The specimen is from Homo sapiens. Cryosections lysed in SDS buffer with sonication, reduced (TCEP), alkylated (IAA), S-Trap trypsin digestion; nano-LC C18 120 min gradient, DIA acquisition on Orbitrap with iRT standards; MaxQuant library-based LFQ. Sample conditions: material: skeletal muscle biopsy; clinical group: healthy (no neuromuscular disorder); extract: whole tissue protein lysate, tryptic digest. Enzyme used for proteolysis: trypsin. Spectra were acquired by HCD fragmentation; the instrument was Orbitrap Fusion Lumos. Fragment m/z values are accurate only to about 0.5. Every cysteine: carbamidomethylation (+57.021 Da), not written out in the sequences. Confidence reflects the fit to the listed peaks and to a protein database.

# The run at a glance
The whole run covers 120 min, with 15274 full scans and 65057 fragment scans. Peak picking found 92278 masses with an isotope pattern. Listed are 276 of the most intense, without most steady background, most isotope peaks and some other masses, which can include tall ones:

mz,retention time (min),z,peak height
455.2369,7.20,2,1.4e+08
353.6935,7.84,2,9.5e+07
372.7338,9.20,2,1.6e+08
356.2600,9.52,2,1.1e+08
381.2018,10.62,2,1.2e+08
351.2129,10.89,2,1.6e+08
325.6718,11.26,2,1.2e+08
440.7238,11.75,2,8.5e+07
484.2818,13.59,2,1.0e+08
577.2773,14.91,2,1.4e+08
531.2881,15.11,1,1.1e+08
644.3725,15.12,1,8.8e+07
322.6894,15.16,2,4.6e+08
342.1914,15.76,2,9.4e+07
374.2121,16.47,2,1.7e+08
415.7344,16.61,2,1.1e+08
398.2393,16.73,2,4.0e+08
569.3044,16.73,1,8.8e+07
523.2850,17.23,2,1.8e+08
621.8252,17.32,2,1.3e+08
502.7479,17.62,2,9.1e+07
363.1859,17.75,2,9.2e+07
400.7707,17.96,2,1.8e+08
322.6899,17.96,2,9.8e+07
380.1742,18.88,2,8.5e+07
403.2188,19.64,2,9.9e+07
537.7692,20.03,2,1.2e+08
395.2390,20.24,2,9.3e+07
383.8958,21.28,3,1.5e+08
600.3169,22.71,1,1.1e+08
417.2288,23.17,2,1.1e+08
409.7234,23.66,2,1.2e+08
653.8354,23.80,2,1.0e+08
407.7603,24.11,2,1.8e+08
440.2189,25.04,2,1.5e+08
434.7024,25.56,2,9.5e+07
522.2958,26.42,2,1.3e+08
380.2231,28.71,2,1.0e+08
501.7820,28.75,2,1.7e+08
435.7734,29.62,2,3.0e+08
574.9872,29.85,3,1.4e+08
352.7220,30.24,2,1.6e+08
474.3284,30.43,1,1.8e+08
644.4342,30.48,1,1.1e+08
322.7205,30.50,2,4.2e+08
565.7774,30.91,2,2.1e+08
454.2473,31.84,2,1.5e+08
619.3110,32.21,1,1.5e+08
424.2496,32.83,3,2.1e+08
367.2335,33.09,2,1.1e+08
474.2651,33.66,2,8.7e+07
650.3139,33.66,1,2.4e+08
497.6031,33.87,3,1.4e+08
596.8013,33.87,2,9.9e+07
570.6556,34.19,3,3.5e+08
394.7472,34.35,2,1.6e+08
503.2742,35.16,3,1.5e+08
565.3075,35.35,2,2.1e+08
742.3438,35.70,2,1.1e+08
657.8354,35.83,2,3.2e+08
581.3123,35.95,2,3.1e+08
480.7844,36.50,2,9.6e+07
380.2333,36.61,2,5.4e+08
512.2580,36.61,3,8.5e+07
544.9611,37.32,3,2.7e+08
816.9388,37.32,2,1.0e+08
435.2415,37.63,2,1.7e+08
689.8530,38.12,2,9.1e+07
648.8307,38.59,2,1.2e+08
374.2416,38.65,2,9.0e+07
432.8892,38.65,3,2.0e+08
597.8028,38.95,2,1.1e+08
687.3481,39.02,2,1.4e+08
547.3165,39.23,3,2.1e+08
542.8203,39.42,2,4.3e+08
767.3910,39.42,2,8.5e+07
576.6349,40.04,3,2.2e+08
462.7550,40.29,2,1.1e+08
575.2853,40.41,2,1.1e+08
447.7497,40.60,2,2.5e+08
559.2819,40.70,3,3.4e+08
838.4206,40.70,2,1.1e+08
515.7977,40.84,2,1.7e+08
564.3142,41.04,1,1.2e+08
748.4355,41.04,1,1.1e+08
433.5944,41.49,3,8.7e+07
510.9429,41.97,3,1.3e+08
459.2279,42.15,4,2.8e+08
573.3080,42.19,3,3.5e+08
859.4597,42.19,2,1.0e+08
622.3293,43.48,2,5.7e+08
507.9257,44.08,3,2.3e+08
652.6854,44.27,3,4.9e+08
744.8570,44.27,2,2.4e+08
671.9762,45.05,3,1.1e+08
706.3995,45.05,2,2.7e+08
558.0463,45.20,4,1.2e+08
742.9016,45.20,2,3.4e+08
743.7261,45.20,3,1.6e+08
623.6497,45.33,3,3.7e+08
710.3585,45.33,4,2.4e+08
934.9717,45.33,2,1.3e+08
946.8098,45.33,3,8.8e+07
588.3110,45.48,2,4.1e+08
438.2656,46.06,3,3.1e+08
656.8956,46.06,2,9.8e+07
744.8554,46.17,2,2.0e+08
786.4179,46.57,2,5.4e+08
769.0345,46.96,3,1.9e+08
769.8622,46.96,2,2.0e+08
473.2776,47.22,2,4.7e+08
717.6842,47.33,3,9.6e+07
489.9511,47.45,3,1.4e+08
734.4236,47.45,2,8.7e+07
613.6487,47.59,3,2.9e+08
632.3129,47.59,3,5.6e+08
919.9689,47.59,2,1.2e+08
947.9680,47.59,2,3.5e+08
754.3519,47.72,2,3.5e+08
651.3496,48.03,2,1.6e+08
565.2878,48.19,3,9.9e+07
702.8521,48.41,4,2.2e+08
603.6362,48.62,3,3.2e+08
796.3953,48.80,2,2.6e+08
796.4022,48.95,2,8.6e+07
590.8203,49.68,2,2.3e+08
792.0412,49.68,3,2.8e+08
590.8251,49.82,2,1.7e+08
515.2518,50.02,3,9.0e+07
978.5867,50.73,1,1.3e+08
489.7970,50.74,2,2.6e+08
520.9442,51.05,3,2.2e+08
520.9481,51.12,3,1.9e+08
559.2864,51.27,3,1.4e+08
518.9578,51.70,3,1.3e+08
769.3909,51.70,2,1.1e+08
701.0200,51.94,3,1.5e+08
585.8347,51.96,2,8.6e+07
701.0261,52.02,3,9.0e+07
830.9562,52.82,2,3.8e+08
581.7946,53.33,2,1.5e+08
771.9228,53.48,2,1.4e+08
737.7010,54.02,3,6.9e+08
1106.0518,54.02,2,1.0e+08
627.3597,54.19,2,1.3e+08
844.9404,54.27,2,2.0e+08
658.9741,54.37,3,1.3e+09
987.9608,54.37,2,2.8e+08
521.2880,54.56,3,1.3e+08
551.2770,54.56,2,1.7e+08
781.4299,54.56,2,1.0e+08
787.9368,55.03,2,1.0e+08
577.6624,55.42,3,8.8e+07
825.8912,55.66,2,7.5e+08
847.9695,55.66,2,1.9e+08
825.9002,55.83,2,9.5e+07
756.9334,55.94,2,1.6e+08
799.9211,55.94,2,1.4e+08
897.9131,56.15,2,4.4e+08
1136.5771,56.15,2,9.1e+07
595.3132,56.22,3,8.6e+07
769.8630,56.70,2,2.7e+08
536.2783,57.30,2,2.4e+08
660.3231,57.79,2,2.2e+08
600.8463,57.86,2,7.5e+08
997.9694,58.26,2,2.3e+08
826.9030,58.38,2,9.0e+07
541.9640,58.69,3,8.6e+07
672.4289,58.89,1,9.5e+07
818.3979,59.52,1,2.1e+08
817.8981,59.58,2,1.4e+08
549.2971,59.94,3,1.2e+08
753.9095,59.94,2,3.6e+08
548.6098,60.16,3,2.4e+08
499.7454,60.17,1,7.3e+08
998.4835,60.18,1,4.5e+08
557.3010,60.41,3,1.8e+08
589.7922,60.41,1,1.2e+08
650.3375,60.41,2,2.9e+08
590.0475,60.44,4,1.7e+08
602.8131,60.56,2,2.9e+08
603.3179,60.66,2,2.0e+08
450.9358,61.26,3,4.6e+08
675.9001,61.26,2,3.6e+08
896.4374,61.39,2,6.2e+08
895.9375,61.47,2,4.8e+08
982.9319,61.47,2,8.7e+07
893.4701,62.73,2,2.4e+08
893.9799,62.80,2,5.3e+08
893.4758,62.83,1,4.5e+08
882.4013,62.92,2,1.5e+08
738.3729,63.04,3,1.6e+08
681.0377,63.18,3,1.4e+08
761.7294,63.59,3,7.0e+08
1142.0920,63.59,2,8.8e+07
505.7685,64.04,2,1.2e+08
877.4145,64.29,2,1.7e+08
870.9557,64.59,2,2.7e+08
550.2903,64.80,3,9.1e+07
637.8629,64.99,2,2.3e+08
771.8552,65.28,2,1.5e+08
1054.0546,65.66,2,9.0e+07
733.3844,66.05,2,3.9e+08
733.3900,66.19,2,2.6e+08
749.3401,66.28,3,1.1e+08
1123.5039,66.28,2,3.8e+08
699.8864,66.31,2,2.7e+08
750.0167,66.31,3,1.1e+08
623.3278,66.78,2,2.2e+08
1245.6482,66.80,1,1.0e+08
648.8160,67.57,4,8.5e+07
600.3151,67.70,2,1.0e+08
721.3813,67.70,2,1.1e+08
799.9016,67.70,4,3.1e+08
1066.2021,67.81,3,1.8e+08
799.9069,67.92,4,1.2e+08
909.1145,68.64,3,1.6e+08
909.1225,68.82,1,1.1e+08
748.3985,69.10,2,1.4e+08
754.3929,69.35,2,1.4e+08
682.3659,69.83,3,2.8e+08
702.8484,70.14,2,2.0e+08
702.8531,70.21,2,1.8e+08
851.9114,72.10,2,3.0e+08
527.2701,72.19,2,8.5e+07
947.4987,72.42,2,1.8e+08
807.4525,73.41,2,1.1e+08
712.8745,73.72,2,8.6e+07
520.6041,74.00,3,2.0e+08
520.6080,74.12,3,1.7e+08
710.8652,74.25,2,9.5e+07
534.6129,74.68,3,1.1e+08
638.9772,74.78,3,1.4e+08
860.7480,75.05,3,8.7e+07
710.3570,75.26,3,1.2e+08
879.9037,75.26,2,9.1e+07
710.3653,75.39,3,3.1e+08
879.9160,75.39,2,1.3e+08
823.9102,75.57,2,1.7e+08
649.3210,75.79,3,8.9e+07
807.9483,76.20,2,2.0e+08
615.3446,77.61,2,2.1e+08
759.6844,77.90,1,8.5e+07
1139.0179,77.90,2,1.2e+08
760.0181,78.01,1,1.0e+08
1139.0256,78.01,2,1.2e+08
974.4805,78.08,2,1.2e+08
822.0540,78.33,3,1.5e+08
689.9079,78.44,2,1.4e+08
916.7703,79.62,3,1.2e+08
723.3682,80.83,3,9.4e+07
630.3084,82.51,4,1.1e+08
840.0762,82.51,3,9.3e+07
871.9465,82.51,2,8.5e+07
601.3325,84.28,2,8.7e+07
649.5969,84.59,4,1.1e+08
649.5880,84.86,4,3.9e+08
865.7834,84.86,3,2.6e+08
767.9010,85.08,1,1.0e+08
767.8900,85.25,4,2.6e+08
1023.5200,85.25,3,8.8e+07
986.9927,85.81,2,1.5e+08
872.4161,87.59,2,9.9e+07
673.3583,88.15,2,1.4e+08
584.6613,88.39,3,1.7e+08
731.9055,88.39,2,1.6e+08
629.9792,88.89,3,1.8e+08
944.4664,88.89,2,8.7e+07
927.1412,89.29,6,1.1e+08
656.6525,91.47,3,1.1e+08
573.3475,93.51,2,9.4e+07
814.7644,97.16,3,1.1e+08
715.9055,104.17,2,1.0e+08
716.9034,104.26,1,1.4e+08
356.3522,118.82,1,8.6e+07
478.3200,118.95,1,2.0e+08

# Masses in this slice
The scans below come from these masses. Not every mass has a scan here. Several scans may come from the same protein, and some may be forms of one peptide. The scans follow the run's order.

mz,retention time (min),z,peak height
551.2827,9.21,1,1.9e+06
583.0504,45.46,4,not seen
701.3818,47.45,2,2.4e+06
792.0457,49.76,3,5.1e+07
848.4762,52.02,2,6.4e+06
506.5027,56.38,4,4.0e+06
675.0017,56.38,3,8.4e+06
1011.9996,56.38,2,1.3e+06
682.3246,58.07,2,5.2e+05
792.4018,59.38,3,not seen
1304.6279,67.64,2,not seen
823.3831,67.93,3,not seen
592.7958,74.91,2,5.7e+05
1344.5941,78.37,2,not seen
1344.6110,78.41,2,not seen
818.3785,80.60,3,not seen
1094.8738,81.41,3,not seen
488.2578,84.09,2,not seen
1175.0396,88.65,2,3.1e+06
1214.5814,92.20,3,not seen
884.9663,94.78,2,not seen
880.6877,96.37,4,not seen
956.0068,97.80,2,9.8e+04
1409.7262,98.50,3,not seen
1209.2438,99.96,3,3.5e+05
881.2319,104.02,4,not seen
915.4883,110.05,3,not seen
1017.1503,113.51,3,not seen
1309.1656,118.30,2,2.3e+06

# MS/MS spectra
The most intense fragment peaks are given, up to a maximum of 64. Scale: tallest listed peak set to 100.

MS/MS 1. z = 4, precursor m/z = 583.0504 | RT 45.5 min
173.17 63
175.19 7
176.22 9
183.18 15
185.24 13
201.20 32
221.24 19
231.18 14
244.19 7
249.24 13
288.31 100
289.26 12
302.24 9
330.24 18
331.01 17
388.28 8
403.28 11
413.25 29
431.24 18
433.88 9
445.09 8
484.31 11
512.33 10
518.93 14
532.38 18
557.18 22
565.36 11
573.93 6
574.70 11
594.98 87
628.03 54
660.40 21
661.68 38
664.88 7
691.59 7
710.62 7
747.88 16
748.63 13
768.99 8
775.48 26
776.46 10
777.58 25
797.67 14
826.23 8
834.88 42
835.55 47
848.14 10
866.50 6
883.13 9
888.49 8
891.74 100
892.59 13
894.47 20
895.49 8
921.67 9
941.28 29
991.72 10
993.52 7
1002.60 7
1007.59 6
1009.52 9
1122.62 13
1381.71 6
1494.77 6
Peaks accounted for: 175.19 y1+ +R | 288.31 y2+ +L | 403.28 y3+ +D | 532.38 y4+ +E | 660.40 y5+ +K | 775.48 y6+ +D | 388.28 y6++ | 888.49 y7+ +I | 445.09 y7++ | 777.58 y13++ | 518.93 y13+++ | 834.88 y14++ +D | 557.18 y14+++ | 891.74 y15++ +I | 594.98 y15+++ | 941.28 y16++ +V | 991.72 y17++ +T | 661.68 y17+++ | 710.62 y18+++ +F | 201.20 b2+ +EA | 664.88 b12++ | 826.23 y14-H2O++ | 183.18 b2-H2O+ | 330.24 b3-H2O+ | 431.24 b4-H2O+ | 173.17 a2+
Peptide candidates: {"EAFTVIDQNRD(-h2o)GIIDKEDLR": "85%"}
Protein: Myosin regulatory light chain 11 (MYL11, Q96A32)

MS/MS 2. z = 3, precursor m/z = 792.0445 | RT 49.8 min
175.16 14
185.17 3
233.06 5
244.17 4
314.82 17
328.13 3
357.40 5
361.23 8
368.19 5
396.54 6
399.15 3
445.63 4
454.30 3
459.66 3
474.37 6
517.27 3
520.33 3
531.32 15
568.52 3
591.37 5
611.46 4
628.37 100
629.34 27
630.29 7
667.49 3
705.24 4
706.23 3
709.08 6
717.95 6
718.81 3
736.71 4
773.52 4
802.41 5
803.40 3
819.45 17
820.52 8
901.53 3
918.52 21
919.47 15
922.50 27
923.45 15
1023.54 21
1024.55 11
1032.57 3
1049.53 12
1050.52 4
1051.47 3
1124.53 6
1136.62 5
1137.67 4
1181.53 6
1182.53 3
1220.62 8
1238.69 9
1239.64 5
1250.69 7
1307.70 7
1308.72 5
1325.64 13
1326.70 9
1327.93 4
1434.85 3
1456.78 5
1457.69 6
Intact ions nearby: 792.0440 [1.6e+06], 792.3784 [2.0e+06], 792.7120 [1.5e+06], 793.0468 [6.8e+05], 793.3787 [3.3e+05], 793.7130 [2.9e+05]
Peaks accounted for: 175.16 y1+ +R | 361.23 y3+ +AD | 474.37 y4+ +I | 531.32 y5+ +G | 628.37 y6+ +P | 314.82 y6++ | 922.50 y8+ +MY | 1023.54 y9+ +T | 1124.53 y10+ +T | 1181.53 y11+ +G | 1238.69 y12+ +G | 1325.64 y13+ +S | 1456.78 y14+ +M | 244.17 b2+ +KD | 357.40 b3+ +L | 520.33 b4+ +Y | 819.45 b7+ +ANN | 918.52 b8+ +V | 1049.53 b9+ +M | 1136.62 b10+ +S | 1250.69 b12+ +GG | 773.52 y7-H2O+ | 1220.62 y12-H2O+ | 802.41 b7-NH3+ | 901.53 b8-NH3+ | 1032.57 b9-NH3+ | 717.95 b14-H2O++ | 629.34 y6+ isotope | 803.40 b7-NH3+ isotope | 820.52 b7+ isotope | 919.47 b8+ isotope | 923.45 y8+ isotope | 1024.55 y9+ isotope | 1050.52 b9+ isotope | 1137.67 b10+ isotope | 1182.53 y11+ isotope | 1239.64 y12+ isotope | 1326.70 y13+ isotope
Peptide candidates: {"KDLYANNVMSGGTTMYPGIADR": "99%"}
Protein: Actin, alpha skeletal muscle (ACTA1, P68133)

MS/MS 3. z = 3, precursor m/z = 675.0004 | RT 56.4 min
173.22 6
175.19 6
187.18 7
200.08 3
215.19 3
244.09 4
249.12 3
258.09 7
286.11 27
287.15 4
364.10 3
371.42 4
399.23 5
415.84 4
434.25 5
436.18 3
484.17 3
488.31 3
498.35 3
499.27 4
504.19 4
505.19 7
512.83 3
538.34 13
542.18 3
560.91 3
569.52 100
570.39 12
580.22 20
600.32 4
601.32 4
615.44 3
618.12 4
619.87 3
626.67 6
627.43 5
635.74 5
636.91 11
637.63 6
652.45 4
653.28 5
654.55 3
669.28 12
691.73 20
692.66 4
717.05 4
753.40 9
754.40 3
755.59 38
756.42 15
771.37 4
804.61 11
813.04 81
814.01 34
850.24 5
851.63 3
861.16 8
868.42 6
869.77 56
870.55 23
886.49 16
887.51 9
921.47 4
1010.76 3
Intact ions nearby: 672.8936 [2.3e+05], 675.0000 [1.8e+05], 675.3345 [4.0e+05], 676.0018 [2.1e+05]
Peaks accounted for: 175.19 y1+ +R | 434.25 y4+ +AMG | 505.19 y5+ +A | 652.45 y6+ +F | 753.40 y7+ +T | 512.83 y9++ +RD | 569.52 y10++ +L | 691.73 y12++ +ED | 755.59 y13++ +K | 813.04 y14++ +D | 869.77 y15++ +I | 580.22 y15+++ | 636.91 y17+++ +GI | 286.11 b3+ +DGI | 399.23 b4+ +I | 771.37 b7+ +DKE | 886.49 b8+ +D | 669.28 prec-H2O+++ | 887.51 b8+ isotope
Peptide candidates: {"DGIIDKEDLRDTFAAMGR": "99%"}
Protein: Myosin regulatory light chain 11 (MYL11, Q96A32)

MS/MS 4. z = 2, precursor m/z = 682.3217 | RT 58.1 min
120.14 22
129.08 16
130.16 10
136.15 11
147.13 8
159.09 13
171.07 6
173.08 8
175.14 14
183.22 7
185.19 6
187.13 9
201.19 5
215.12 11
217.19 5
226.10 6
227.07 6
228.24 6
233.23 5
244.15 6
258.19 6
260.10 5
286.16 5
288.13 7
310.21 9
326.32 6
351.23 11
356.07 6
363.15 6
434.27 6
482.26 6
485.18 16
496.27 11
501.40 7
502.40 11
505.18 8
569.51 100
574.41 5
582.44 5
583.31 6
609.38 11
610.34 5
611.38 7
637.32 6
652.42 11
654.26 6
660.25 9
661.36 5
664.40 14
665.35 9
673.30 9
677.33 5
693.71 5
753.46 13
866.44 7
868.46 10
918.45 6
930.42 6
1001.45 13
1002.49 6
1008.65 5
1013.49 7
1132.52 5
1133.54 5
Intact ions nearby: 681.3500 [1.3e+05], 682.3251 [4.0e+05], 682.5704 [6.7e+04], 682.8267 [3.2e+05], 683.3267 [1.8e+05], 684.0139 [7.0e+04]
Against scan 3, this peptide measures about 659.35 Da lighter. Recurring here: that scan's y1+, y4+, y5+, y6+, y7+ and y10++. Shifted by that mass: scan 3's b8+ to 227.07 (b2+ here).
Peaks accounted for: 175.14 y1+ +R | 363.15 y3+ +MG | 434.27 y4+ +A | 505.18 y5+ +A | 652.42 y6+ +F | 753.46 y7+ +T | 868.46 y8+ +D | 569.51 y10++ +LR | 227.07 b2+ +ED(-h2o) | 496.27 b4+ +LR | 611.38 b5+ +D | 930.42 b8+ +TFA | 1001.45 b9+ +A | 1132.52 b10+ +M | 215.12 y2-NH3+ | 583.31 a5+ | 673.30 prec-H2O++ | 120.14 F immonium | 1002.49 b9+ isotope
Peptide candidates: {"ED(-h2o)LRDTFAAMGR": "75%", "E(-h2o)DLRDTFAAMGR": "15%"}
Protein: Myosin regulatory light chain 11 (MYL11, Q96A32)

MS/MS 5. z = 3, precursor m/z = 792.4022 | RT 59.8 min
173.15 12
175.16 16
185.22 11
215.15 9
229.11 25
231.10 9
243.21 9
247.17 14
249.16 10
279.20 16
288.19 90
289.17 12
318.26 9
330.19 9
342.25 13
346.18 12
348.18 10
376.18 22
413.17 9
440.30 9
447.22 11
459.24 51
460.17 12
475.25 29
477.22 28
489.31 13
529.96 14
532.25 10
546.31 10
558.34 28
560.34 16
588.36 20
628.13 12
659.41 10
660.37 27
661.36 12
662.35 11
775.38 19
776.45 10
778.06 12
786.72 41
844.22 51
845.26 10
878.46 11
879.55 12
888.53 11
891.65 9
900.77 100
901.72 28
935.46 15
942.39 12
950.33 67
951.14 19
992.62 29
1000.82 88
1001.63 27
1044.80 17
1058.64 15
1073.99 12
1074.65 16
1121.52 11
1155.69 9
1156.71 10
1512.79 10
Compared with scan 1, the neutral mass is about 46.01 Da heavier. The peaks in common include scan 1's y1+, y2+, y4+, y5+, y6+ and y7+.
Peaks accounted for: 175.16 y1+ +R | 288.19 y2+ +L | 532.25 y4+ +ED | 660.37 y5+ +K | 775.38 y6+ +D | 888.53 y7+ +I | 1001.63 y8+ +I | 1058.64 y9+ +G | 529.96 y9++ | 844.22 y14++ | 900.77 y15++ +I | 950.33 y16++ +V | 1000.82 y17++ +T | 1073.99 y18++ +F | 229.11 b2+ +(fo)-EA | 376.18 b3+ +F | 477.22 b4+ +T | 659.41 b11++ | 1044.80 b18++ | 891.65 y15-H2O++ | 459.24 b4-H2O+ | 558.34 b5-H2O+ | 348.18 a3+ | 460.17 b4-H2O+ isotope | 661.36 y5+ isotope
Peptide candidates: {"(fo)-EAFTVIDQNRDGIIDKEDLR": "85%"}
Protein: Myosin regulatory light chain 11 (MYL11, Q96A32)

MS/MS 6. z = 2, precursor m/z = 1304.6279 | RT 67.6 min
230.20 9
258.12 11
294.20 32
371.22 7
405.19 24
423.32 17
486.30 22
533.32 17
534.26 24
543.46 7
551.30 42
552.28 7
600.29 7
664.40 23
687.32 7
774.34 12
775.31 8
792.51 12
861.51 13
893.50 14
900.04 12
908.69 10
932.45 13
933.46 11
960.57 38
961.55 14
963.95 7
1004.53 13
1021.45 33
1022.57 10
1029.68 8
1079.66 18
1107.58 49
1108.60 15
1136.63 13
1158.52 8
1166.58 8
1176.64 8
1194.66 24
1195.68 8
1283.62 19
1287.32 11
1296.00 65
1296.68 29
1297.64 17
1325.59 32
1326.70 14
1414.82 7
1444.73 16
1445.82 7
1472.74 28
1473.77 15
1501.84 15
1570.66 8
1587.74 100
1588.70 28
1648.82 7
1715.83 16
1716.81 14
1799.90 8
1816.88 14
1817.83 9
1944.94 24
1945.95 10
Peaks accounted for: 294.20 y2+ +FK | 423.32 y3+ +E | 551.30 y4+ +Q | 664.40 y5+ +I | 792.51 y6+ +Q | 893.50 y7+ +T | 1021.45 y8+ +Q | 1136.63 y9+ +D | 1283.62 y10+ +F | 1414.82 y11+ +M | 1501.84 y12+ +S | 1648.82 y13+ +F | 258.12 b2+ +RT | 486.30 b4+ +VE | 543.46 b5+ +G | 600.29 b6+ +G | 687.32 b7+ +S | 774.34 b8+ +S | 861.51 b9+ +S | 960.57 b10+ +V | 1107.58 b11+ +F | 1194.66 b12+ +S | 1325.59 b13+ +M | 1472.74 b14+ +F | 1587.74 b15+ +D | 1715.83 b16+ +Q | 1816.88 b17+ +T | 1944.94 b18+ +Q | 1029.68 b19++ +I | 1158.52 b21++ +QE | 405.19 y3-H2O+ | 533.32 y4-H2O+ | 534.26 y4-NH3+ | 1004.53 y8-NH3+ | 1176.64 b12-H2O+ | 1570.66 b15-NH3+ | 1799.90 b17-NH3+ | 963.95 b18-H2O++ | 230.20 a2+ | 932.45 a10+ | 1166.58 a12+ | 1444.73 a14+ | 1296.00 prec-H2O++ | 552.28 y4+ isotope | 961.55 b10+ isotope | 1022.57 y8+ isotope | 1108.60 b11+ isotope | 1195.68 b12+ isotope | 1326.70 b13+ isotope | 1473.77 b14+ isotope | 1588.70 b15+ isotope | 1716.81 b16+ isotope | 1945.95 b18+ isotope
Peptide candidates: {"RTVEGGSSSVFSMFDQTQIQEFK": "99%"}
Protein: Myosin regulatory light chain 11 (MYL11, Q96A32)

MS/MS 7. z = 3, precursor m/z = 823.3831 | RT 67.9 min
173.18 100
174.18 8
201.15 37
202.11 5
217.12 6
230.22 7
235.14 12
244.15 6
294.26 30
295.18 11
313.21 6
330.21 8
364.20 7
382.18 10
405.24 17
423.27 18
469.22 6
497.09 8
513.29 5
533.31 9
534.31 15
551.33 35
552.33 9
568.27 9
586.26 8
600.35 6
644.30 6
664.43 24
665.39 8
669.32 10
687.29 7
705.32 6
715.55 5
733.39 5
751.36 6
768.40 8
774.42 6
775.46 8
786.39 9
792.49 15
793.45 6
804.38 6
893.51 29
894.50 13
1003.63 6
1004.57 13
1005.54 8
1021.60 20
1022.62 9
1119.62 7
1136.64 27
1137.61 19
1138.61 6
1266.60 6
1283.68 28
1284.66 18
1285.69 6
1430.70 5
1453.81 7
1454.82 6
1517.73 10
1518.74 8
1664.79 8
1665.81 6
Against scan 6, this peptide measures about 140.11 Da lighter. Shared peaks include that scan's y3+, y4+, y5+, y6+, y7+, y8+, y9+ and y10+.
Peaks accounted for: 294.26 y2+ +FK | 423.27 y3+ +E | 551.33 y4+ +Q | 664.43 y5+ +I | 792.49 y6+ +Q | 893.51 y7+ +T | 1021.60 y8+ +Q | 1136.64 y9+ +D | 1283.68 y10+ +F | 1430.70 y11+ +M(ox) | 1517.73 y12+ +S | 1664.79 y13+ +F | 201.15 b2+ +TV | 330.21 b3+ +E | 705.32 b8+ | 804.38 b9+ +V | 405.24 y3-H2O+ | 533.31 y4-H2O+ | 534.31 y4-NH3+ | 774.42 y6-H2O+ | 775.46 y6-NH3+ | 1003.63 y8-H2O+ | 1119.62 y9-NH3+ | 1266.60 y10-NH3+ | 513.29 b6-H2O+ | 600.35 b7-H2O+ | 687.29 b8-H2O+ | 786.39 b9-H2O+ | 173.18 a2+ | 552.33 y4+ isotope | 665.39 y5+ isotope | 793.45 y6+ isotope | 894.50 y7+ isotope | 1022.62 y8+ isotope | 1137.61 y9+ isotope | 1284.66 y10+ isotope | 1518.74 y12+ isotope | 1665.81 y13+ isotope
Peptide candidates: {"TVEGGSSSVFSM(ox)FDQTQIQEFK": "99%"}
Protein: Myosin regulatory light chain 11 (MYL11, Q96A32)

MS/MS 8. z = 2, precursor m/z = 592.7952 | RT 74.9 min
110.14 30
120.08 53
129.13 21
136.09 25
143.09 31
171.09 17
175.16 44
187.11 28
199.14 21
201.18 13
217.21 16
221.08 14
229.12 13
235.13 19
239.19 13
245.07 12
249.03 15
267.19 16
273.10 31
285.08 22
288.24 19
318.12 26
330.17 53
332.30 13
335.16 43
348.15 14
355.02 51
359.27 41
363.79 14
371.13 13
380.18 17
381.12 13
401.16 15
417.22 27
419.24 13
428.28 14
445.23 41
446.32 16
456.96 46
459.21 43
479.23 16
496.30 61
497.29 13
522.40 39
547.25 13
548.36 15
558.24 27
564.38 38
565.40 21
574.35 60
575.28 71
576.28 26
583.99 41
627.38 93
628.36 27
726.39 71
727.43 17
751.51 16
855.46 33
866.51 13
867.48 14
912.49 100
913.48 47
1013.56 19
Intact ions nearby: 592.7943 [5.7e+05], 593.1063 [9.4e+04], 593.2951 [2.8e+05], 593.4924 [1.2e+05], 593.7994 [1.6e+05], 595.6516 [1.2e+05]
Peaks accounted for: 175.16 y1+ +R | 288.24 y2+ +L | 359.27 y3+ +A | 496.30 y4+ +H | 627.38 y5+ +M | 726.39 y6+ +V | 363.79 y6++ | 855.46 y7+ +E | 428.28 y7++ | 912.49 y8+ +G | 456.96 y8++ | 522.40 y9++ +M | 273.10 b2+ +(fo)-IM | 330.17 b3+ +G | 459.21 b4+ +E | 558.24 b5+ +V | 245.07 a2+ | 583.99 prec-H2O++ | 110.14 H immonium | 497.29 y4+ isotope | 628.36 y5+ isotope | 727.43 y6+ isotope | 913.48 y8+ isotope
Peptide candidates: {"(fo)-IMGEVMHALR": "90%"}
Protein: LIM domain-binding protein 3 (LDB3, O75112)

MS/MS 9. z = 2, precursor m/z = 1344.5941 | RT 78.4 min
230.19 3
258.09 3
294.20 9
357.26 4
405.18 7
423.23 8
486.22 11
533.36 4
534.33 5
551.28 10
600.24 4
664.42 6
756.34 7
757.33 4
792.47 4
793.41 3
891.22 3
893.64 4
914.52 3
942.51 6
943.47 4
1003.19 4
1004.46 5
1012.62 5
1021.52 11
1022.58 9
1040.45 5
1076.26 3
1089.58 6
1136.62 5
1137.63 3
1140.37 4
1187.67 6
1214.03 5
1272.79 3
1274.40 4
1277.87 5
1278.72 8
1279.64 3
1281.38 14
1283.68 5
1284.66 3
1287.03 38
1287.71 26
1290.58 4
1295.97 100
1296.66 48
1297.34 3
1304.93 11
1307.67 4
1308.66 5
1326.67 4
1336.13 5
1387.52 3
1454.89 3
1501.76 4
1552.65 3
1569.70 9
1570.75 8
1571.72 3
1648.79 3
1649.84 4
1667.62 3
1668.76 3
Peaks accounted for: 294.20 y2+ +FK | 423.23 y3+ +E | 551.28 y4+ +Q | 664.42 y5+ +I | 792.47 y6+ +Q | 1021.52 y8+ +QT | 1136.62 y9+ +D | 1283.68 y10+ +F | 1501.76 y12+ +SM | 1648.79 y13+ +F | 258.09 b2+ +RT | 357.26 b3+ +V | 486.22 b4+ +E | 600.24 b6+ +GG | 1040.45 b10+ | 1274.40 b12+ +FS | 1552.65 b14+ +MF | 1667.62 b15+ +D | 405.18 y3-H2O+ | 533.36 y4-H2O+ | 534.33 y4-NH3+ | 756.34 b8-H3PO4+ | 942.51 b10-H3PO4+ | 1089.58 b11-H3PO4+ | 1307.67 b13-H3PO4+ | 1387.52 b13-H2O+ | 1569.70 b15-H3PO4+ | 230.19 a2+ | 1295.97 prec-H3PO4++ | 757.33 b8-H3PO4+ isotope | 943.47 b10-H3PO4+ isotope | 1022.58 y8+ isotope | 1137.63 y9+ isotope | 1284.66 y10+ isotope | 1570.75 b15-H3PO4+ isotope | 1668.76 b15+ isotope
Peptide candidates: {"RTVEGGSS(ph)SVFSMFDQTQIQEFK": "50%", "RTVEGGS(ph)SSVFSMFDQTQIQEFK": "30%", "RTVEGGSSS(ph)VFSMFDQTQIQEFK": "10%"}
Protein: Myosin regulatory light chain 11 (MYL11, Q96A32)

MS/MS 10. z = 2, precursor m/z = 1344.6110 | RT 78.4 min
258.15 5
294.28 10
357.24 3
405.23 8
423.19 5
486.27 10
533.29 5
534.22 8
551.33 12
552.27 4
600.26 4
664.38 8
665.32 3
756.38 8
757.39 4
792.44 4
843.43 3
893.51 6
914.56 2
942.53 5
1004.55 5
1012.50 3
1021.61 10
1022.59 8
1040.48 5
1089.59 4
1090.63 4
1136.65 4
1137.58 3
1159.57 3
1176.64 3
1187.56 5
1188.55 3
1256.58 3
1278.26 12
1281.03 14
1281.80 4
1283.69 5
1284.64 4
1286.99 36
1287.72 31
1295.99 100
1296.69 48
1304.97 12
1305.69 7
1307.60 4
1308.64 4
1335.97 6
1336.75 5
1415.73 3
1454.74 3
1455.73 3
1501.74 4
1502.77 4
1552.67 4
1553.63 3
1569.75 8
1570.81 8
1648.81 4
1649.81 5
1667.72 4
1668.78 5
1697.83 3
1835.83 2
Against scan 6, this peptide measures about 79.97 Da heavier. Shared peaks include scan 6's y5+, y6+, y7+, y8+, y9+, y10+, y12+ and y13+. Moved by the same mass: scan 6's b10+ to 1040.48, b11+ to 1187.56, b14+ to 1552.67, b15+ to 1667.72.
Peaks accounted for: 294.28 y2+ +FK | 423.19 y3+ +E | 551.33 y4+ +Q | 664.38 y5+ +I | 792.44 y6+ +Q | 893.51 y7+ +T | 1021.61 y8+ +Q | 1136.65 y9+ +D | 1283.69 y10+ +F | 1501.74 y12+ +SM | 1648.81 y13+ +F | 258.15 b2+ +RT | 357.24 b3+ +V | 486.27 b4+ +E | 600.26 b6+ +GG | 1040.48 b10+ | 1187.56 b11+ +F | 1552.67 b14+ +SMF | 1667.72 b15+ +D | 405.23 y3-H2O+ | 533.29 y4-H2O+ | 534.22 y4-NH3+ | 1004.55 y8-NH3+ | 756.38 b8-H3PO4+ | 843.43 b9-H3PO4+ | 942.53 b10-H3PO4+ | 1089.59 b11-H3PO4+ | 1176.64 b12-H3PO4+ | 1256.58 b12-H2O+ | 1307.60 b13-H3PO4+ | 1454.74 b14-H3PO4+ | 1569.75 b15-H3PO4+ | 1649.81 b15-H2O+ | 1697.83 b16-H3PO4+ | 1012.50 a10+ | 1159.57 a11+ | 1295.99 prec-H3PO4++ | 552.27 y4+ isotope | 665.32 y5+ isotope | 757.39 b8-H3PO4+ isotope | 1137.58 y9+ isotope | 1188.55 b11+ isotope | 1284.64 y10+ isotope | 1455.73 b14-H3PO4+ isotope | 1502.77 y12+ isotope | 1553.63 b14+ isotope | 1570.81 b15-H3PO4+ isotope | 1668.78 b15+ isotope
Peptide candidates: {"RTVEGGSS(ph)SVFSMFDQTQIQEFK": "50%", "RTVEGGS(ph)SSVFSMFDQTQIQEFK": "30%", "RTVEGGSSS(ph)VFSMFDQTQIQEFK": "15%"}
Protein: Myosin regulatory light chain 11 (MYL11, Q96A32)

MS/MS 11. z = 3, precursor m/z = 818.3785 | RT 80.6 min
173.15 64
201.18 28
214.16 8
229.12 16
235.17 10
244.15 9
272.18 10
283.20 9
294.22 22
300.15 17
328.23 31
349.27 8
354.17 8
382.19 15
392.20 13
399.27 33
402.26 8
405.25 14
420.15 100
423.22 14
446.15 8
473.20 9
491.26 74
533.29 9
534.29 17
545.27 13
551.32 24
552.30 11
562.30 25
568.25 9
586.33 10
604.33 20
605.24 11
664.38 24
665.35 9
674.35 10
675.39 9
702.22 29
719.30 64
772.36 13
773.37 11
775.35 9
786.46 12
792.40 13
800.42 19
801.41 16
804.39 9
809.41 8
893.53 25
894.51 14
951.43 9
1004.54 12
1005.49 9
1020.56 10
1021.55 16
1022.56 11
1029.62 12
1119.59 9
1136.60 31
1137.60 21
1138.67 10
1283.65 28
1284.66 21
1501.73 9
Against scan 7, the neutral mass is about 15.01 Da lighter. The peaks in common include that scan's b2+, b9+, y2+, y3+, y4+, y5+, y6+ and y7+.
Peaks accounted for: 294.22 y2+ +FK | 423.22 y3+ +E | 551.32 y4+ +Q | 664.38 y5+ +I | 792.40 y6+ +Q | 893.53 y7+ +T | 1022.56 y8+ +Q(deam) | 1137.60 y9+ +D | 1284.66 y10+ +F | 201.18 b2+ +TV | 804.39 b9+ | 951.43 b10+ +F | 405.25 y3-H2O+ | 533.29 y4-H2O+ | 534.29 y4-NH3+ | 1004.54 y8-H2O+ | 1119.59 y9-H2O+ | 786.46 b9-H2O+ | 173.15 a2+ | 552.30 y4+ isotope | 665.35 y5+ isotope | 894.51 y7+ isotope | 1138.67 y9+ isotope
Peptide candidates: {"TVEGGSSSVFSMFDQ(deam)TQIQEFK": "75%", "TVEGGSSSVFSMFDQTQIQEFK at M+1": "10%"}
Protein: Myosin regulatory light chain 11 (MYL11, Q96A32)

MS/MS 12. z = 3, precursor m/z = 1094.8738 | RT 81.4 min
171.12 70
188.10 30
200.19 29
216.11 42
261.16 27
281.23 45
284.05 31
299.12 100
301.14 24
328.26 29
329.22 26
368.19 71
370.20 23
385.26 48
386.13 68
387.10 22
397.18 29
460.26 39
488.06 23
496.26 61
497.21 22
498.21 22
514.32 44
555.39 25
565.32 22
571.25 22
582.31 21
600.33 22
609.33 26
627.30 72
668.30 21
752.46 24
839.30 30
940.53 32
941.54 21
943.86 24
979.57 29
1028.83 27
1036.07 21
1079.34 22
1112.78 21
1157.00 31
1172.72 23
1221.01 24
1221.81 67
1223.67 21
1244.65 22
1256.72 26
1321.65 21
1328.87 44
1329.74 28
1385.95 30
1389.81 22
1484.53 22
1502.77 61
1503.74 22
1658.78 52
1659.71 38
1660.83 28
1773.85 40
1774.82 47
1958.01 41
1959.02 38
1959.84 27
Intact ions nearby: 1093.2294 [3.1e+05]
Peaks accounted for: 261.16 y2+ +NK | 460.26 y4+ +AQ | 839.30 y7+ +HLE | 940.53 y8+ +T | 1502.77 y13+ | 1658.78 y15+ +GV | 1773.85 y16+ +D | 943.86 y17++ +I | 1958.01 y18+ +A | 979.57 y18++ | 1028.83 y19++ +V | 1221.01 y23++ | 1328.87 y25++ +SQ | 171.12 b2+ +(fo)-AA | 299.12 b3+ +Q | 386.13 b4+ +S | 514.32 b5+ +Q | 627.30 b6+ +L | 571.25 y5-H2O+ | 281.23 b3-H2O+ | 368.19 b4-H2O+ | 496.26 b5-H2O+ | 609.33 b6-H2O+ | 387.10 b4+ isotope | 941.54 y8+ isotope | 1503.74 y13+ isotope | 1659.71 y15+ isotope | 1774.82 y16+ isotope | 1959.02 y18+ isotope
Peptide candidates: {"(fo)-AAQSQLSQGDLVVAIDGVNTDTMTHLEAQNK": "85%"}
Protein: LIM domain-binding protein 3 (LDB3, O75112)

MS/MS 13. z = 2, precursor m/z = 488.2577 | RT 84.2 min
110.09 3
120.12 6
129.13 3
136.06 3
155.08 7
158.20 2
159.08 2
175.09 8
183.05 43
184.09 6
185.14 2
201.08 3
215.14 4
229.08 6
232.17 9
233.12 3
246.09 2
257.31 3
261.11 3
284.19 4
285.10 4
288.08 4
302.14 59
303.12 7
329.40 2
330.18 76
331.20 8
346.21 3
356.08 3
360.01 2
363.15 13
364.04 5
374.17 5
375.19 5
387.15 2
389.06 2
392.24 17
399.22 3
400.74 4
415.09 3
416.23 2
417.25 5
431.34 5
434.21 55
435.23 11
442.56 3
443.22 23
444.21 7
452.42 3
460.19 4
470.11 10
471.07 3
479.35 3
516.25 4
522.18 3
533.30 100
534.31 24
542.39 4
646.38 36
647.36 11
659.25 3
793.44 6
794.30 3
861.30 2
Peaks accounted for: 175.09 y1+ +R | 232.17 y2+ +G | 363.15 y3+ +M | 434.21 y4+ +A | 533.30 y5+ +V | 646.38 y6+ +L | 793.44 y7+ +F | 183.05 b2+ +(fo)-GP | 330.18 b3+ +F | 443.22 b4+ +L | 542.39 b5+ +V | 215.14 y2-NH3+ | 346.21 y3-NH3+ | 417.25 y4-NH3+ | 516.25 y5-NH3+ | 155.08 a2+ | 302.14 a3+ | 120.12 F immonium | 364.04 y3+ isotope | 435.23 y4+ isotope | 444.21 b4+ isotope | 534.31 y5+ isotope | 647.36 y6+ isotope | 794.30 y7+ isotope
Peptide candidates: {"(fo)-GPFLVAMGR": "90%"}
Protein: LIM domain-binding protein 3 (LDB3, O75112)

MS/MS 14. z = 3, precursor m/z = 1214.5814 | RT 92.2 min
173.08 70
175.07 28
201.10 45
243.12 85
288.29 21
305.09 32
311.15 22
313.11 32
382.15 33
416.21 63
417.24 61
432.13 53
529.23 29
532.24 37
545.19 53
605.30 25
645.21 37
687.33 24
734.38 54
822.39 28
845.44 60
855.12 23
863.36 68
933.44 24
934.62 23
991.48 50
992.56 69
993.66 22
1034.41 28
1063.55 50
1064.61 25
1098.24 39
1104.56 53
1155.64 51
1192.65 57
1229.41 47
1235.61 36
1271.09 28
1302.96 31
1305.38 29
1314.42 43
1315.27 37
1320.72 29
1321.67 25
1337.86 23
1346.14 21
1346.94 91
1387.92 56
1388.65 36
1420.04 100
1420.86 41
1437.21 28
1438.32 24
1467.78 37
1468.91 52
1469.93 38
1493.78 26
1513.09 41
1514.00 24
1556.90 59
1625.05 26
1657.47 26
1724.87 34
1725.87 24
Compared with scan 7, the neutral mass is about 1173.59 Da heavier. The peaks in common include that scan's b2+. Moved by the same mass: that scan's y2+ to 1467.78 (y12+ here), y4+ to 1724.87 (y14+ here).
Peaks accounted for: 175.07 y1+ +R | 417.24 y3+ +QN | 532.24 y4+ +D | 645.21 y5+ +I | 845.44 y7+ +TV | 992.56 y8+ +F | 1063.55 y9+ +A | 1192.65 y10+ +E | 1320.72 y11+ +K | 1467.78 y12+ +F | 734.38 y12++ | 1724.87 y14+ +QE | 1034.41 y17++ +TQI | 1098.24 y18++ +Q | 1155.64 y19++ +D | 1229.41 y20++ +F | 1302.96 y21++ +M(ox) | 1346.14 y22++ +S | 1420.04 y23++ +F | 1513.09 y25++ +SV | 201.10 b2+ +TV | 687.33 b8-H2O+ | 933.44 b10-H2O+ | 173.08 a2+ | 993.66 y8+ isotope | 1064.61 y9+ isotope | 1321.67 y11+ isotope | 1725.87 y14+ isotope
Peptide candidates: {"TVEGGSSSVFSM(ox)FDQTQIQEFKEAFTVIDQNR": "90%"}
Protein: Myosin regulatory light chain 11 (MYL11, Q96A32)

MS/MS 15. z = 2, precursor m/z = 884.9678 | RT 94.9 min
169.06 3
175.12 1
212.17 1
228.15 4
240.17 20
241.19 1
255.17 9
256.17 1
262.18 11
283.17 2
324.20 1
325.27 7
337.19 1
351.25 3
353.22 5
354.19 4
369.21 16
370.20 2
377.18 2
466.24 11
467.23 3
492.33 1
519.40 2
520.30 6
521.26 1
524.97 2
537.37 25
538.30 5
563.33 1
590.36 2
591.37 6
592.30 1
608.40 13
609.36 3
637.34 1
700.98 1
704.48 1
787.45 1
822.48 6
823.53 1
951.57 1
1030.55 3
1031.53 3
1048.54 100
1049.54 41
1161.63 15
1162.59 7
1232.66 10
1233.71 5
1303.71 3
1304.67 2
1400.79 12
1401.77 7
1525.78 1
Peaks accounted for: 175.12 y1+ +R | 369.21 y3+ +HG | 466.24 y4+ +P | 537.37 y5+ +A | 169.06 b2+ +AP | 325.27 b3+ +R | 538.30 b5+ +RG | 609.36 b6+ +A | 1232.66 b12+ | 1303.71 b13+ +A | 1400.79 b14+ +P | 351.25 y3-H2O+ | 591.37 b6-H2O+ | 353.22 b8-H2O++ | 370.20 y3+ isotope | 467.23 y4+ isotope | 1233.71 b12+ isotope | 1304.67 b13+ isotope | 1401.77 b14+ isotope
Peptide candidates: {"APRRGAGGHPQFAPHGR": "90%"}
Protein: IQ motif and SEC7 domain-containing protein 2 (IQSEC2, Q5JU85)

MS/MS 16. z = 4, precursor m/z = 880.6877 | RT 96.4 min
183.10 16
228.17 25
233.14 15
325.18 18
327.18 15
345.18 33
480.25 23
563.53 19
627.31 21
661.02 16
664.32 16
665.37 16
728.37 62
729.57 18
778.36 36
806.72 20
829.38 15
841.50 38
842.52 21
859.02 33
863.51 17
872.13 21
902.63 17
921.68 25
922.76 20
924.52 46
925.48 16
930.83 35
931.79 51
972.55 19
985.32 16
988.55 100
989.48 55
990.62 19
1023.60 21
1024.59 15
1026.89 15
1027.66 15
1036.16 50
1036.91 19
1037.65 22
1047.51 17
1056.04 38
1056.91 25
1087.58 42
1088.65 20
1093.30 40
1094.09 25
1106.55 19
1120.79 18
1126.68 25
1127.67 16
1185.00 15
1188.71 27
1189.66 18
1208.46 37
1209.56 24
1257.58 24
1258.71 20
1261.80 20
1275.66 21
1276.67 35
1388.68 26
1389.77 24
Peaks accounted for: 480.25 y4+ | 627.31 y5+ +M(ox) | 728.37 y6+ +T | 841.50 y7+ +L | 988.55 y8+ +F | 1087.58 y9+ +V | 1188.71 y10+ +T | 228.17 b2+ +LN | 327.18 b3+ +V | 1126.68 b10+ | 1257.58 b11+ +M | 1388.68 b12+ +M | 930.83 b17++ | 1036.16 b19++ +PI | 1093.30 b20++ +N | 778.36 b21+++ +F | 931.79 b25+++ | 1037.65 b9-H2O+ | 859.02 y15++ or b15++ | 902.63 y16++ or b16++ | 729.57 y6+ isotope | 842.52 y7+ isotope | 989.48 y8+ isotope | 1088.65 y9+ isotope | 1127.67 b10+ isotope | 1189.66 y10+ isotope | 1258.71 b11+ isotope | 1389.77 b12+ isotope
Peptide candidates: {"LNVKNEELDAMMKEASGPINFTVFLTM(ox)FGEK": "99%"}
Protein: Myosin regulatory light chain 11 (MYL11, Q96A32)

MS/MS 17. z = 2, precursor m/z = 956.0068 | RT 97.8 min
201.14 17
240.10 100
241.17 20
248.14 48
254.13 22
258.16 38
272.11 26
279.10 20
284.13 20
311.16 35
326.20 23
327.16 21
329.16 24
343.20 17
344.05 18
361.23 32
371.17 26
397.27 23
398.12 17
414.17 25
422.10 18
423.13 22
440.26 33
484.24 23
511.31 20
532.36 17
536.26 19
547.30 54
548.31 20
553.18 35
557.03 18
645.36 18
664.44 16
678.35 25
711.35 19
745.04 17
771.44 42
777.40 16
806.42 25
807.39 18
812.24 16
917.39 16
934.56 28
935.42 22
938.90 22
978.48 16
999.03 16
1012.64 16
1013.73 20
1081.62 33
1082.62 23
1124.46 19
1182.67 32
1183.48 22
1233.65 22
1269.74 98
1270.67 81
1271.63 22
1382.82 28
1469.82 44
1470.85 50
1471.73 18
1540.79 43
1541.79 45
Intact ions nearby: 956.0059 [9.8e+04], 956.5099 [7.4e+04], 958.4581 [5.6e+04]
Peaks accounted for: 248.14 y2+ +TK | 361.23 y3+ +I | 547.30 y4+ +W | 678.35 y5+ +M | 806.42 y6+ +Q | 934.56 y7+ +Q | 1081.62 y8+ +F | 1182.67 y9+ +T | 1269.74 y10+ +S | 1382.82 y11+ +L | 1469.82 y12+ +S | 1540.79 y13+ +A | 258.16 b3+ +GSI | 371.17 b4+ +L | 1233.65 b12+ | 917.39 y7-NH3+ | 240.10 b3-H2O+ | 511.31 b6-H2O+ | 711.35 b8-H2O+ | 343.20 a4+ or y3-H2O+ | 548.31 y4+ isotope | 1082.62 y8+ isotope | 1183.48 y9+ isotope | 1270.67 y10+ isotope | 1470.85 y12+ isotope | 1541.79 y13+ isotope
Peptide candidates: {"GSILASLSTFQQMWITK": "99%"}
Protein: Actin, alpha skeletal muscle (ACTA1, P68133)

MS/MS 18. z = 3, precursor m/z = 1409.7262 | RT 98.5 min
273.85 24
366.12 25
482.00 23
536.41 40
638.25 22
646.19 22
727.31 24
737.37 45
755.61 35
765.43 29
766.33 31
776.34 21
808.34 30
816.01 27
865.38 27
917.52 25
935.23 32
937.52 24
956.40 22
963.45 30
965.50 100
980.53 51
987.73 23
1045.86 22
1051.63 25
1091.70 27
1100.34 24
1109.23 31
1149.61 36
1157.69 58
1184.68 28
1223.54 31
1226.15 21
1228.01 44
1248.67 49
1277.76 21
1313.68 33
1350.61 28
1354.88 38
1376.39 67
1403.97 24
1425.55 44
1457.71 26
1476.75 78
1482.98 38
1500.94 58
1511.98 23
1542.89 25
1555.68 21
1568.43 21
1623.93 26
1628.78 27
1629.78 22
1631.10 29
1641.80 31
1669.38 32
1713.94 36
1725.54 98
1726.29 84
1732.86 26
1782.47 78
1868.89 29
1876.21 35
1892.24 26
Peaks accounted for: 765.43 y7+ | 965.50 y9+ +EA | 1500.94 y13+ | 1628.78 y14+ +K | 865.38 y15++ +T | 1376.39 y23++ | 1511.98 y26++ +ASL | 1568.43 y27++ +L | 1045.86 y27+++ | 1725.54 y31++ | 1091.70 b10+ | 638.25 b12++ +LA | 1631.10 b28++ | 646.19 b5-H2O+ | 1457.71 b14-H2O+ | 1354.88 b24-H2O++ | 1629.78 y14+ isotope
Peptide candidates: {"KYSVWIGGSILASLSTFQQMWITKQEYDEAGPSIVHR at M+1": "75%", "KYSVWIGGSILASLSTFQ(deam)QMWITKQEYDEAGPSIVHR": "5%", "KYSVWIGGSILASLSTFQQ(deam)MWITKQEYDEAGPSIVHR": "5%"}
Protein: Actin, alpha skeletal muscle (ACTA1, P68133)

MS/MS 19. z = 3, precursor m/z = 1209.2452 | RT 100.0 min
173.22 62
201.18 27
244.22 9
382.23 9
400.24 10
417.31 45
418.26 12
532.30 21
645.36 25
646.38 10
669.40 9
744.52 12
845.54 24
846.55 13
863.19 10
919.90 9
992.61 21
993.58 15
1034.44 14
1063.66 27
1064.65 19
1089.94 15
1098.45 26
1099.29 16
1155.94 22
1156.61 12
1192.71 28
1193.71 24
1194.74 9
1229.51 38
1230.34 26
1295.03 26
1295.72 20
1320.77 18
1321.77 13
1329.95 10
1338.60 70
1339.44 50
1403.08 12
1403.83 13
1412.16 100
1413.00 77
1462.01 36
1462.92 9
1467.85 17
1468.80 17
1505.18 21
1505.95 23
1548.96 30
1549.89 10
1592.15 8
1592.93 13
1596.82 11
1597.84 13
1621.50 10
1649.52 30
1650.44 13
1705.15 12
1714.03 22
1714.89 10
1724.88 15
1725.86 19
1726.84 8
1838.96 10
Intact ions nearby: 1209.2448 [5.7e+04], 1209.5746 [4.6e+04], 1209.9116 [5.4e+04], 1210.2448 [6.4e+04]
Against scan 14, this peptide measures about 16.01 Da lighter. Shared peaks include that scan's y10+, y11+, y12+, y14+, y17++, y18++, y19++ and y20++. Moved by the same mass, divided by the ion's charge: scan 14's y21++ to 1295.03, y22++ to 1338.60, y23++ to 1412.16, y25++ to 1505.18.
Peaks accounted for: 417.31 y3+ +QNR | 532.30 y4+ +D | 645.36 y5+ +I | 744.52 y6+ +V | 845.54 y7+ +T | 992.61 y8+ +F | 1063.66 y9+ +A | 1192.71 y10+ +E | 1320.77 y11+ +K | 1467.85 y12+ +F | 1596.82 y13+ +E | 1724.88 y14+ +Q | 863.19 y14++ | 1034.44 y17++ +TQI | 1098.45 y18++ +Q | 1155.94 y19++ +D | 1229.51 y20++ +F | 1295.03 y21++ +M | 1338.60 y22++ +S | 1412.16 y23++ +F | 1505.18 y25++ +SV | 1592.15 y27++ +SS | 201.18 b2+ +TV | 400.24 y3-NH3+ | 173.22 a2+ | 418.26 y3+ isotope | 646.38 y5+ isotope | 846.55 y7+ isotope | 993.58 y8+ isotope | 1064.65 y9+ isotope | 1193.71 y10+ isotope | 1321.77 y11+ isotope | 1468.80 y12+ isotope | 1597.84 y13+ isotope
Peptide candidates: {"TVEGGSSSVFSMFDQTQIQEFKEAFTVIDQNR": "99%"}
Protein: Myosin regulatory light chain 11 (MYL11, Q96A32)

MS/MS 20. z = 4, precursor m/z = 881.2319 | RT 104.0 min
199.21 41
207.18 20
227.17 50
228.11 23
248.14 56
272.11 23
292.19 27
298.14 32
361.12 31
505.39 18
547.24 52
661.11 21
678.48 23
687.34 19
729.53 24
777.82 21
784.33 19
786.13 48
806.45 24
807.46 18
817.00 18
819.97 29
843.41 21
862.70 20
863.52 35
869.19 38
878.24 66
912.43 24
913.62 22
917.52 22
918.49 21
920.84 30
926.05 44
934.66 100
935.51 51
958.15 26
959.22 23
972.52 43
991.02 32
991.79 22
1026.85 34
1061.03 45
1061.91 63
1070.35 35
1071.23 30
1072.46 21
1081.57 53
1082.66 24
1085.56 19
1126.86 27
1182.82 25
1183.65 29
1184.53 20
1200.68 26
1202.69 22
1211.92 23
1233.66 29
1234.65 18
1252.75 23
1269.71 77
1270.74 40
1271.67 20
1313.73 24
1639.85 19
Peaks accounted for: 248.14 y2+ +TK | 361.12 y3+ +I | 547.24 y4+ +W | 678.48 y5+ +M | 1183.65 y9+ | 227.17 b2+ +II | 298.14 b3+ +A | 806.45 b14++ | 878.24 b16++ +GS | 934.66 b17++ +I | 991.02 b18++ +L | 1026.85 b19++ +A | 1070.35 b20++ +S | 1126.86 b21++ +L | 863.52 b24+++ +STF | 917.52 y7-H2O+ | 869.19 b16-H2O++ | 1061.03 b20-H2O++ | 1211.92 b23-H2O++ | 199.21 a2+ | 1184.53 y9+ isotope
Peptide candidates: {"IIAPPERKYSVWIGGSILASLSTFQQ(deam)MWITK": "40%", "IIAPPERKYSVWIGGSILASLSTFQQMWITK at M+1": "40%", "IIAPPERKYSVWIGGSILASLSTFQ(deam)QMWITK": "15%"}
Protein: Actin, alpha skeletal muscle (ACTA1, P68133)

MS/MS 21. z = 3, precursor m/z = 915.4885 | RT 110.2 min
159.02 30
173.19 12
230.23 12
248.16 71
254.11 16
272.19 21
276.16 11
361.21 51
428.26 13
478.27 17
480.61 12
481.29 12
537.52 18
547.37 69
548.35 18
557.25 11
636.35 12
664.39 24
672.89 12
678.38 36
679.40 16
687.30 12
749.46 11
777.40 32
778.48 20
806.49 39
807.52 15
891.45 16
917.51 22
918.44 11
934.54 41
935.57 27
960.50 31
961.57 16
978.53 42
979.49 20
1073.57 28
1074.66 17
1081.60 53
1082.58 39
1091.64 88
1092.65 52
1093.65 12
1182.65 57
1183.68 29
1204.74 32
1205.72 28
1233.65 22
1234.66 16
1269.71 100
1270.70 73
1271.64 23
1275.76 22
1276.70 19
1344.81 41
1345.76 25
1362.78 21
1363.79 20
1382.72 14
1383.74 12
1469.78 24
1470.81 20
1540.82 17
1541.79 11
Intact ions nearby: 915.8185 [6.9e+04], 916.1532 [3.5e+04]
Compared with scan 17, this peptide measures about 833.44 Da heavier. The peaks in common include scan 17's y6+, y7+, y8+, y9+, y10+, y11+, y12+ and y13+. Shifted by that mass: that scan's b3+ to 1091.64 (b10+ here), b4+ to 1204.74 (b11+ here).
Peaks accounted for: 248.16 y2+ +TK | 361.21 y3+ +I | 547.37 y4+ +W | 678.38 y5+ +M | 806.49 y6+ +Q | 934.54 y7+ +Q | 1081.60 y8+ +F | 1182.65 y9+ +T | 1269.71 y10+ +S | 1382.72 y11+ +L | 1469.78 y12+ +S | 1540.82 y13+ +A | 478.27 b4+ | 664.39 b5+ +W | 777.40 b6+ +I | 891.45 b8+ +GG | 978.53 b9+ +S | 1091.64 b10+ +I | 1204.74 b11+ +L | 1275.76 b12+ +A | 1362.78 b13+ +S | 230.23 y2-H2O+ | 917.51 y7-NH3+ | 960.50 b9-H2O+ | 1073.57 b10-H2O+ | 1344.81 b13-H2O+ | 672.89 b13-H2O++ | 749.46 a6+ | 159.02 W immonium | 548.35 y4+ isotope | 679.40 y5+ isotope | 778.48 b6+ isotope | 807.52 y6+ isotope | 918.44 y7-NH3+ isotope | 935.57 y7+ isotope | 979.49 b9+ isotope | 1082.58 y8+ isotope | 1092.65 b10+ isotope | 1205.72 b11+ isotope | 1270.70 y10+ isotope | 1276.70 b12+ isotope | 1345.76 b13-H2O+ isotope | 1363.79 b13+ isotope | 1383.74 y11+ isotope | 1470.81 y12+ isotope | 1541.79 y13+ isotope
Peptide candidates: {"KYSVWIGGSILASLSTFQQMWITK": "99%"}
Protein: Actin, alpha skeletal muscle (ACTA1, P68133)

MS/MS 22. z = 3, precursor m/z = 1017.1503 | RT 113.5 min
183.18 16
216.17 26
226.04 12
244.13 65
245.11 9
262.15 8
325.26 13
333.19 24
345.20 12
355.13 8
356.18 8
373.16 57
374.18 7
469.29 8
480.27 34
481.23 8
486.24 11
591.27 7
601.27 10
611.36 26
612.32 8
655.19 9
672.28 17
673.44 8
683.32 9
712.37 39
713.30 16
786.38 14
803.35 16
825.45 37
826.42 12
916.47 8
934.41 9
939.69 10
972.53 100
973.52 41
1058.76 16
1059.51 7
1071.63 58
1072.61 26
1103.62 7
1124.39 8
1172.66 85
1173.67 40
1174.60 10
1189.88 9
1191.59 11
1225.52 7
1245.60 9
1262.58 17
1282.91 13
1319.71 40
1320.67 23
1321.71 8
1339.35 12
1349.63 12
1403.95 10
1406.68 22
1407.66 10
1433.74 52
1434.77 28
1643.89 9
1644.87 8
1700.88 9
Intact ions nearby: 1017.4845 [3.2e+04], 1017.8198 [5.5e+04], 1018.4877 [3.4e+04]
Peaks accounted for: 333.19 y3+ +GEK | 480.27 y4+ +F | 611.36 y5+ +M | 712.37 y6+ +T | 825.45 y7+ +L | 972.53 y8+ +F | 1071.63 y9+ +V | 1172.66 y10+ +T | 1319.71 y11+ +F | 1433.74 y12+ +N | 1643.89 y14+ +PI | 1700.88 y15+ +G | 1058.76 y19++ | 1124.39 y20++ +M | 1189.88 y21++ +M | 1225.52 y22++ +A | 1282.91 y23++ +D | 1339.35 y24++ +L | 1403.95 y25++ +E | 244.13 b2+ +NE | 373.16 b3+ +E | 486.24 b4+ +L | 601.27 b5+ +D | 672.28 b6+ +A | 803.35 b7+ +M | 934.41 b8+ +M | 1191.59 b10+ +KE | 1262.58 b11+ +A | 1349.63 b12+ +S | 1406.68 b13+ +G | 939.69 b17++ | 226.04 b2-H2O+ | 355.13 b3-H2O+ | 356.18 b3-NH3+ | 469.29 b4-NH3+ | 786.38 b7-NH3+ | 916.47 b8-H2O+ | 1245.60 b11-NH3+ | 216.17 a2+ | 345.20 a3+ | 374.18 b3+ isotope | 481.23 y4+ isotope | 612.32 y5+ isotope | 673.44 b6+ isotope | 713.30 y6+ isotope | 826.42 y7+ isotope | 973.52 y8+ isotope | 1072.61 y9+ isotope | 1173.67 y10+ isotope | 1320.67 y11+ isotope | 1407.66 b13+ isotope | 1434.77 y12+ isotope | 1644.87 y14+ isotope
Peptide candidates: {"NEELDAMMKEASGPINFTVFLTMFGEK": "99%"}
Protein: Myosin regulatory light chain 11 (MYL11, Q96A32)

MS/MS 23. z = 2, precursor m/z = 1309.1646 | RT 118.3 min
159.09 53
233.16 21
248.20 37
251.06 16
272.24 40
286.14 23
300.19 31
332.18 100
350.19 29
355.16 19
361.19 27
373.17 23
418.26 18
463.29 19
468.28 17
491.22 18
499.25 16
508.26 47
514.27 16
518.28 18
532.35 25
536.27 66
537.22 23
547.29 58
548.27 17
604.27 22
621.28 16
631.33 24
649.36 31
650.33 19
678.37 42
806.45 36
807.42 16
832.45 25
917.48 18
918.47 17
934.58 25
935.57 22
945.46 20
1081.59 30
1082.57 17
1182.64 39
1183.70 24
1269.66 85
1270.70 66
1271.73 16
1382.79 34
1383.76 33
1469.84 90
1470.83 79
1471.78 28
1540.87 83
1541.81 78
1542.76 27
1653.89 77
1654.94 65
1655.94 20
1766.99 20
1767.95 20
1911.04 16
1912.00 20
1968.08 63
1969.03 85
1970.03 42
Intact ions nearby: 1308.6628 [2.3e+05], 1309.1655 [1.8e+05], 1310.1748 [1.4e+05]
Peaks accounted for: 248.20 y2+ +TK | 361.19 y3+ +I | 547.29 y4+ +W | 678.37 y5+ +M | 806.45 y6+ +Q | 934.58 y7+ +Q | 1081.59 y8+ +F | 1182.64 y9+ +T | 1269.66 y10+ +S | 1382.79 y11+ +L | 1469.84 y12+ +S | 1540.87 y13+ +A | 1653.89 y14+ +L | 1766.99 y15+ +I | 1911.04 y17+ +GS | 1968.08 y18+ +G | 251.06 b2+ +YS | 350.19 b3+ +V | 536.27 b4+ +W | 649.36 b5+ +I | 917.48 y7-NH3+ | 233.16 b2-H2O+ | 332.18 b3-H2O+ | 518.28 b4-H2O+ | 631.33 b5-H2O+ | 832.45 b8-H2O+ | 945.46 b9-H2O+ | 508.26 a4+ | 621.28 a5+ | 159.09 W immonium | 537.22 b4+ isotope | 548.27 y4+ isotope | 807.42 y6+ isotope | 1082.57 y8+ isotope | 1270.70 y10+ isotope | 1383.76 y11+ isotope | 1470.83 y12+ isotope | 1541.81 y13+ isotope | 1654.94 y14+ isotope | 1767.95 y15+ isotope | 1912.00 y17+ isotope | 1969.03 y18+ isotope
Peptide candidates: {"YSVWIGGSILASLSTFQQMWITK at M+1": "40%", "YSVWIGGSILASLSTFQQ(deam)MWITK": "30%", "YSVWIGGSILASLSTFQ(deam)QMWITK": "20%"}
Protein: Actin, alpha skeletal muscle (ACTA1, P68133)

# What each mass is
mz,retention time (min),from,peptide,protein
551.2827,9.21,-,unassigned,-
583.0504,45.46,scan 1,EAFTVIDQNRD(-h2o)GIIDKEDLR,MYL11
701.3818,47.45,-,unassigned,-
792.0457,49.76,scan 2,KDLYANNVMSGGTTMYPGIADR,ACTA1
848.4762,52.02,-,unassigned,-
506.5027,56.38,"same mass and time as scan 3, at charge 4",DGIIDKEDLRDTFAAMGR,MYL11
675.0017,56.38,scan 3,DGIIDKEDLRDTFAAMGR,MYL11
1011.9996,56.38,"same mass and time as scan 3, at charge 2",DGIIDKEDLRDTFAAMGR,MYL11
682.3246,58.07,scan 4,ED(-h2o)LRDTFAAMGR (site uncertain),MYL11
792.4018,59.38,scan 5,(fo)-EAFTVIDQNRDGIIDKEDLR,MYL11
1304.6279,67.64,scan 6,RTVEGGSSSVFSMFDQTQIQEFK,MYL11
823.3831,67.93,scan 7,TVEGGSSSVFSM(ox)FDQTQIQEFK,MYL11
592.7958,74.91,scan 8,(fo)-IMGEVMHALR,LDB3
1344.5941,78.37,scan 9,RTVEGGSS(ph)SVFSMFDQTQIQEFK (site uncertain),MYL11
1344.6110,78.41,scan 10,RTVEGGSS(ph)SVFSMFDQTQIQEFK (site uncertain),MYL11
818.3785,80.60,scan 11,TVEGGSSSVFSMFDQ(deam)TQIQEFK (uncertain),MYL11
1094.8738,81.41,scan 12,(fo)-AAQSQLSQGDLVVAIDGVNTDTMTHLEAQNK,LDB3
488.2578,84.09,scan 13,(fo)-GPFLVAMGR,LDB3
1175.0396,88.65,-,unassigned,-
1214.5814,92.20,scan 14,TVEGGSSSVFSM(ox)FDQTQIQEFKEAFTVIDQNR,MYL11
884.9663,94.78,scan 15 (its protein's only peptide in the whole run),APRRGAGGHPQFAPHGR,IQSEC2 (rests on one peptide)
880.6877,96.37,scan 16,LNVKNEELDAMMKEASGPINFTVFLTM(ox)FGEK,MYL11
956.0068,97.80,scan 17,GSILASLSTFQQMWITK,ACTA1
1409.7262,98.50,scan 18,KYSVWIGGSILASLSTFQQMWITKQEYDEAGPSIVHR at M+1 (uncertain),ACTA1
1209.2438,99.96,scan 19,TVEGGSSSVFSMFDQTQIQEFKEAFTVIDQNR,MYL11
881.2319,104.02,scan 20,IIAPPERKYSVWIGGSILASLSTFQQ(deam)MWITK (modification uncertain),ACTA1
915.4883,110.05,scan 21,KYSVWIGGSILASLSTFQQMWITK,ACTA1
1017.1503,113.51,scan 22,NEELDAMMKEASGPINFTVFLTMFGEK,MYL11
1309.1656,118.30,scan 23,YSVWIGGSILASLSTFQQMWITK at M+1 (modification uncertain),ACTA1

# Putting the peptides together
- Scans 1, 3, 4, 5, 6, 7, 9, 10, 11, 14, 16, 19 and 22: 8 peptides of Myosin regulatory light chain 11 (MYL11, Q96A32). These scans cover residues 9-90 of its 169 residues.
- Scans 2, 17, 18, 20, 21 and 23: 6 peptides of Actin, alpha skeletal muscle (ACTA1, P68133). These scans cover residues 293-314 and 331-374 of its 377 residues.
- Scans 8, 12 and 13: 3 peptides of LIM domain-binding protein 3 (LDB3, O75112). These scans cover residues 38-68, 560-568 and 617-626 of its 727 residues.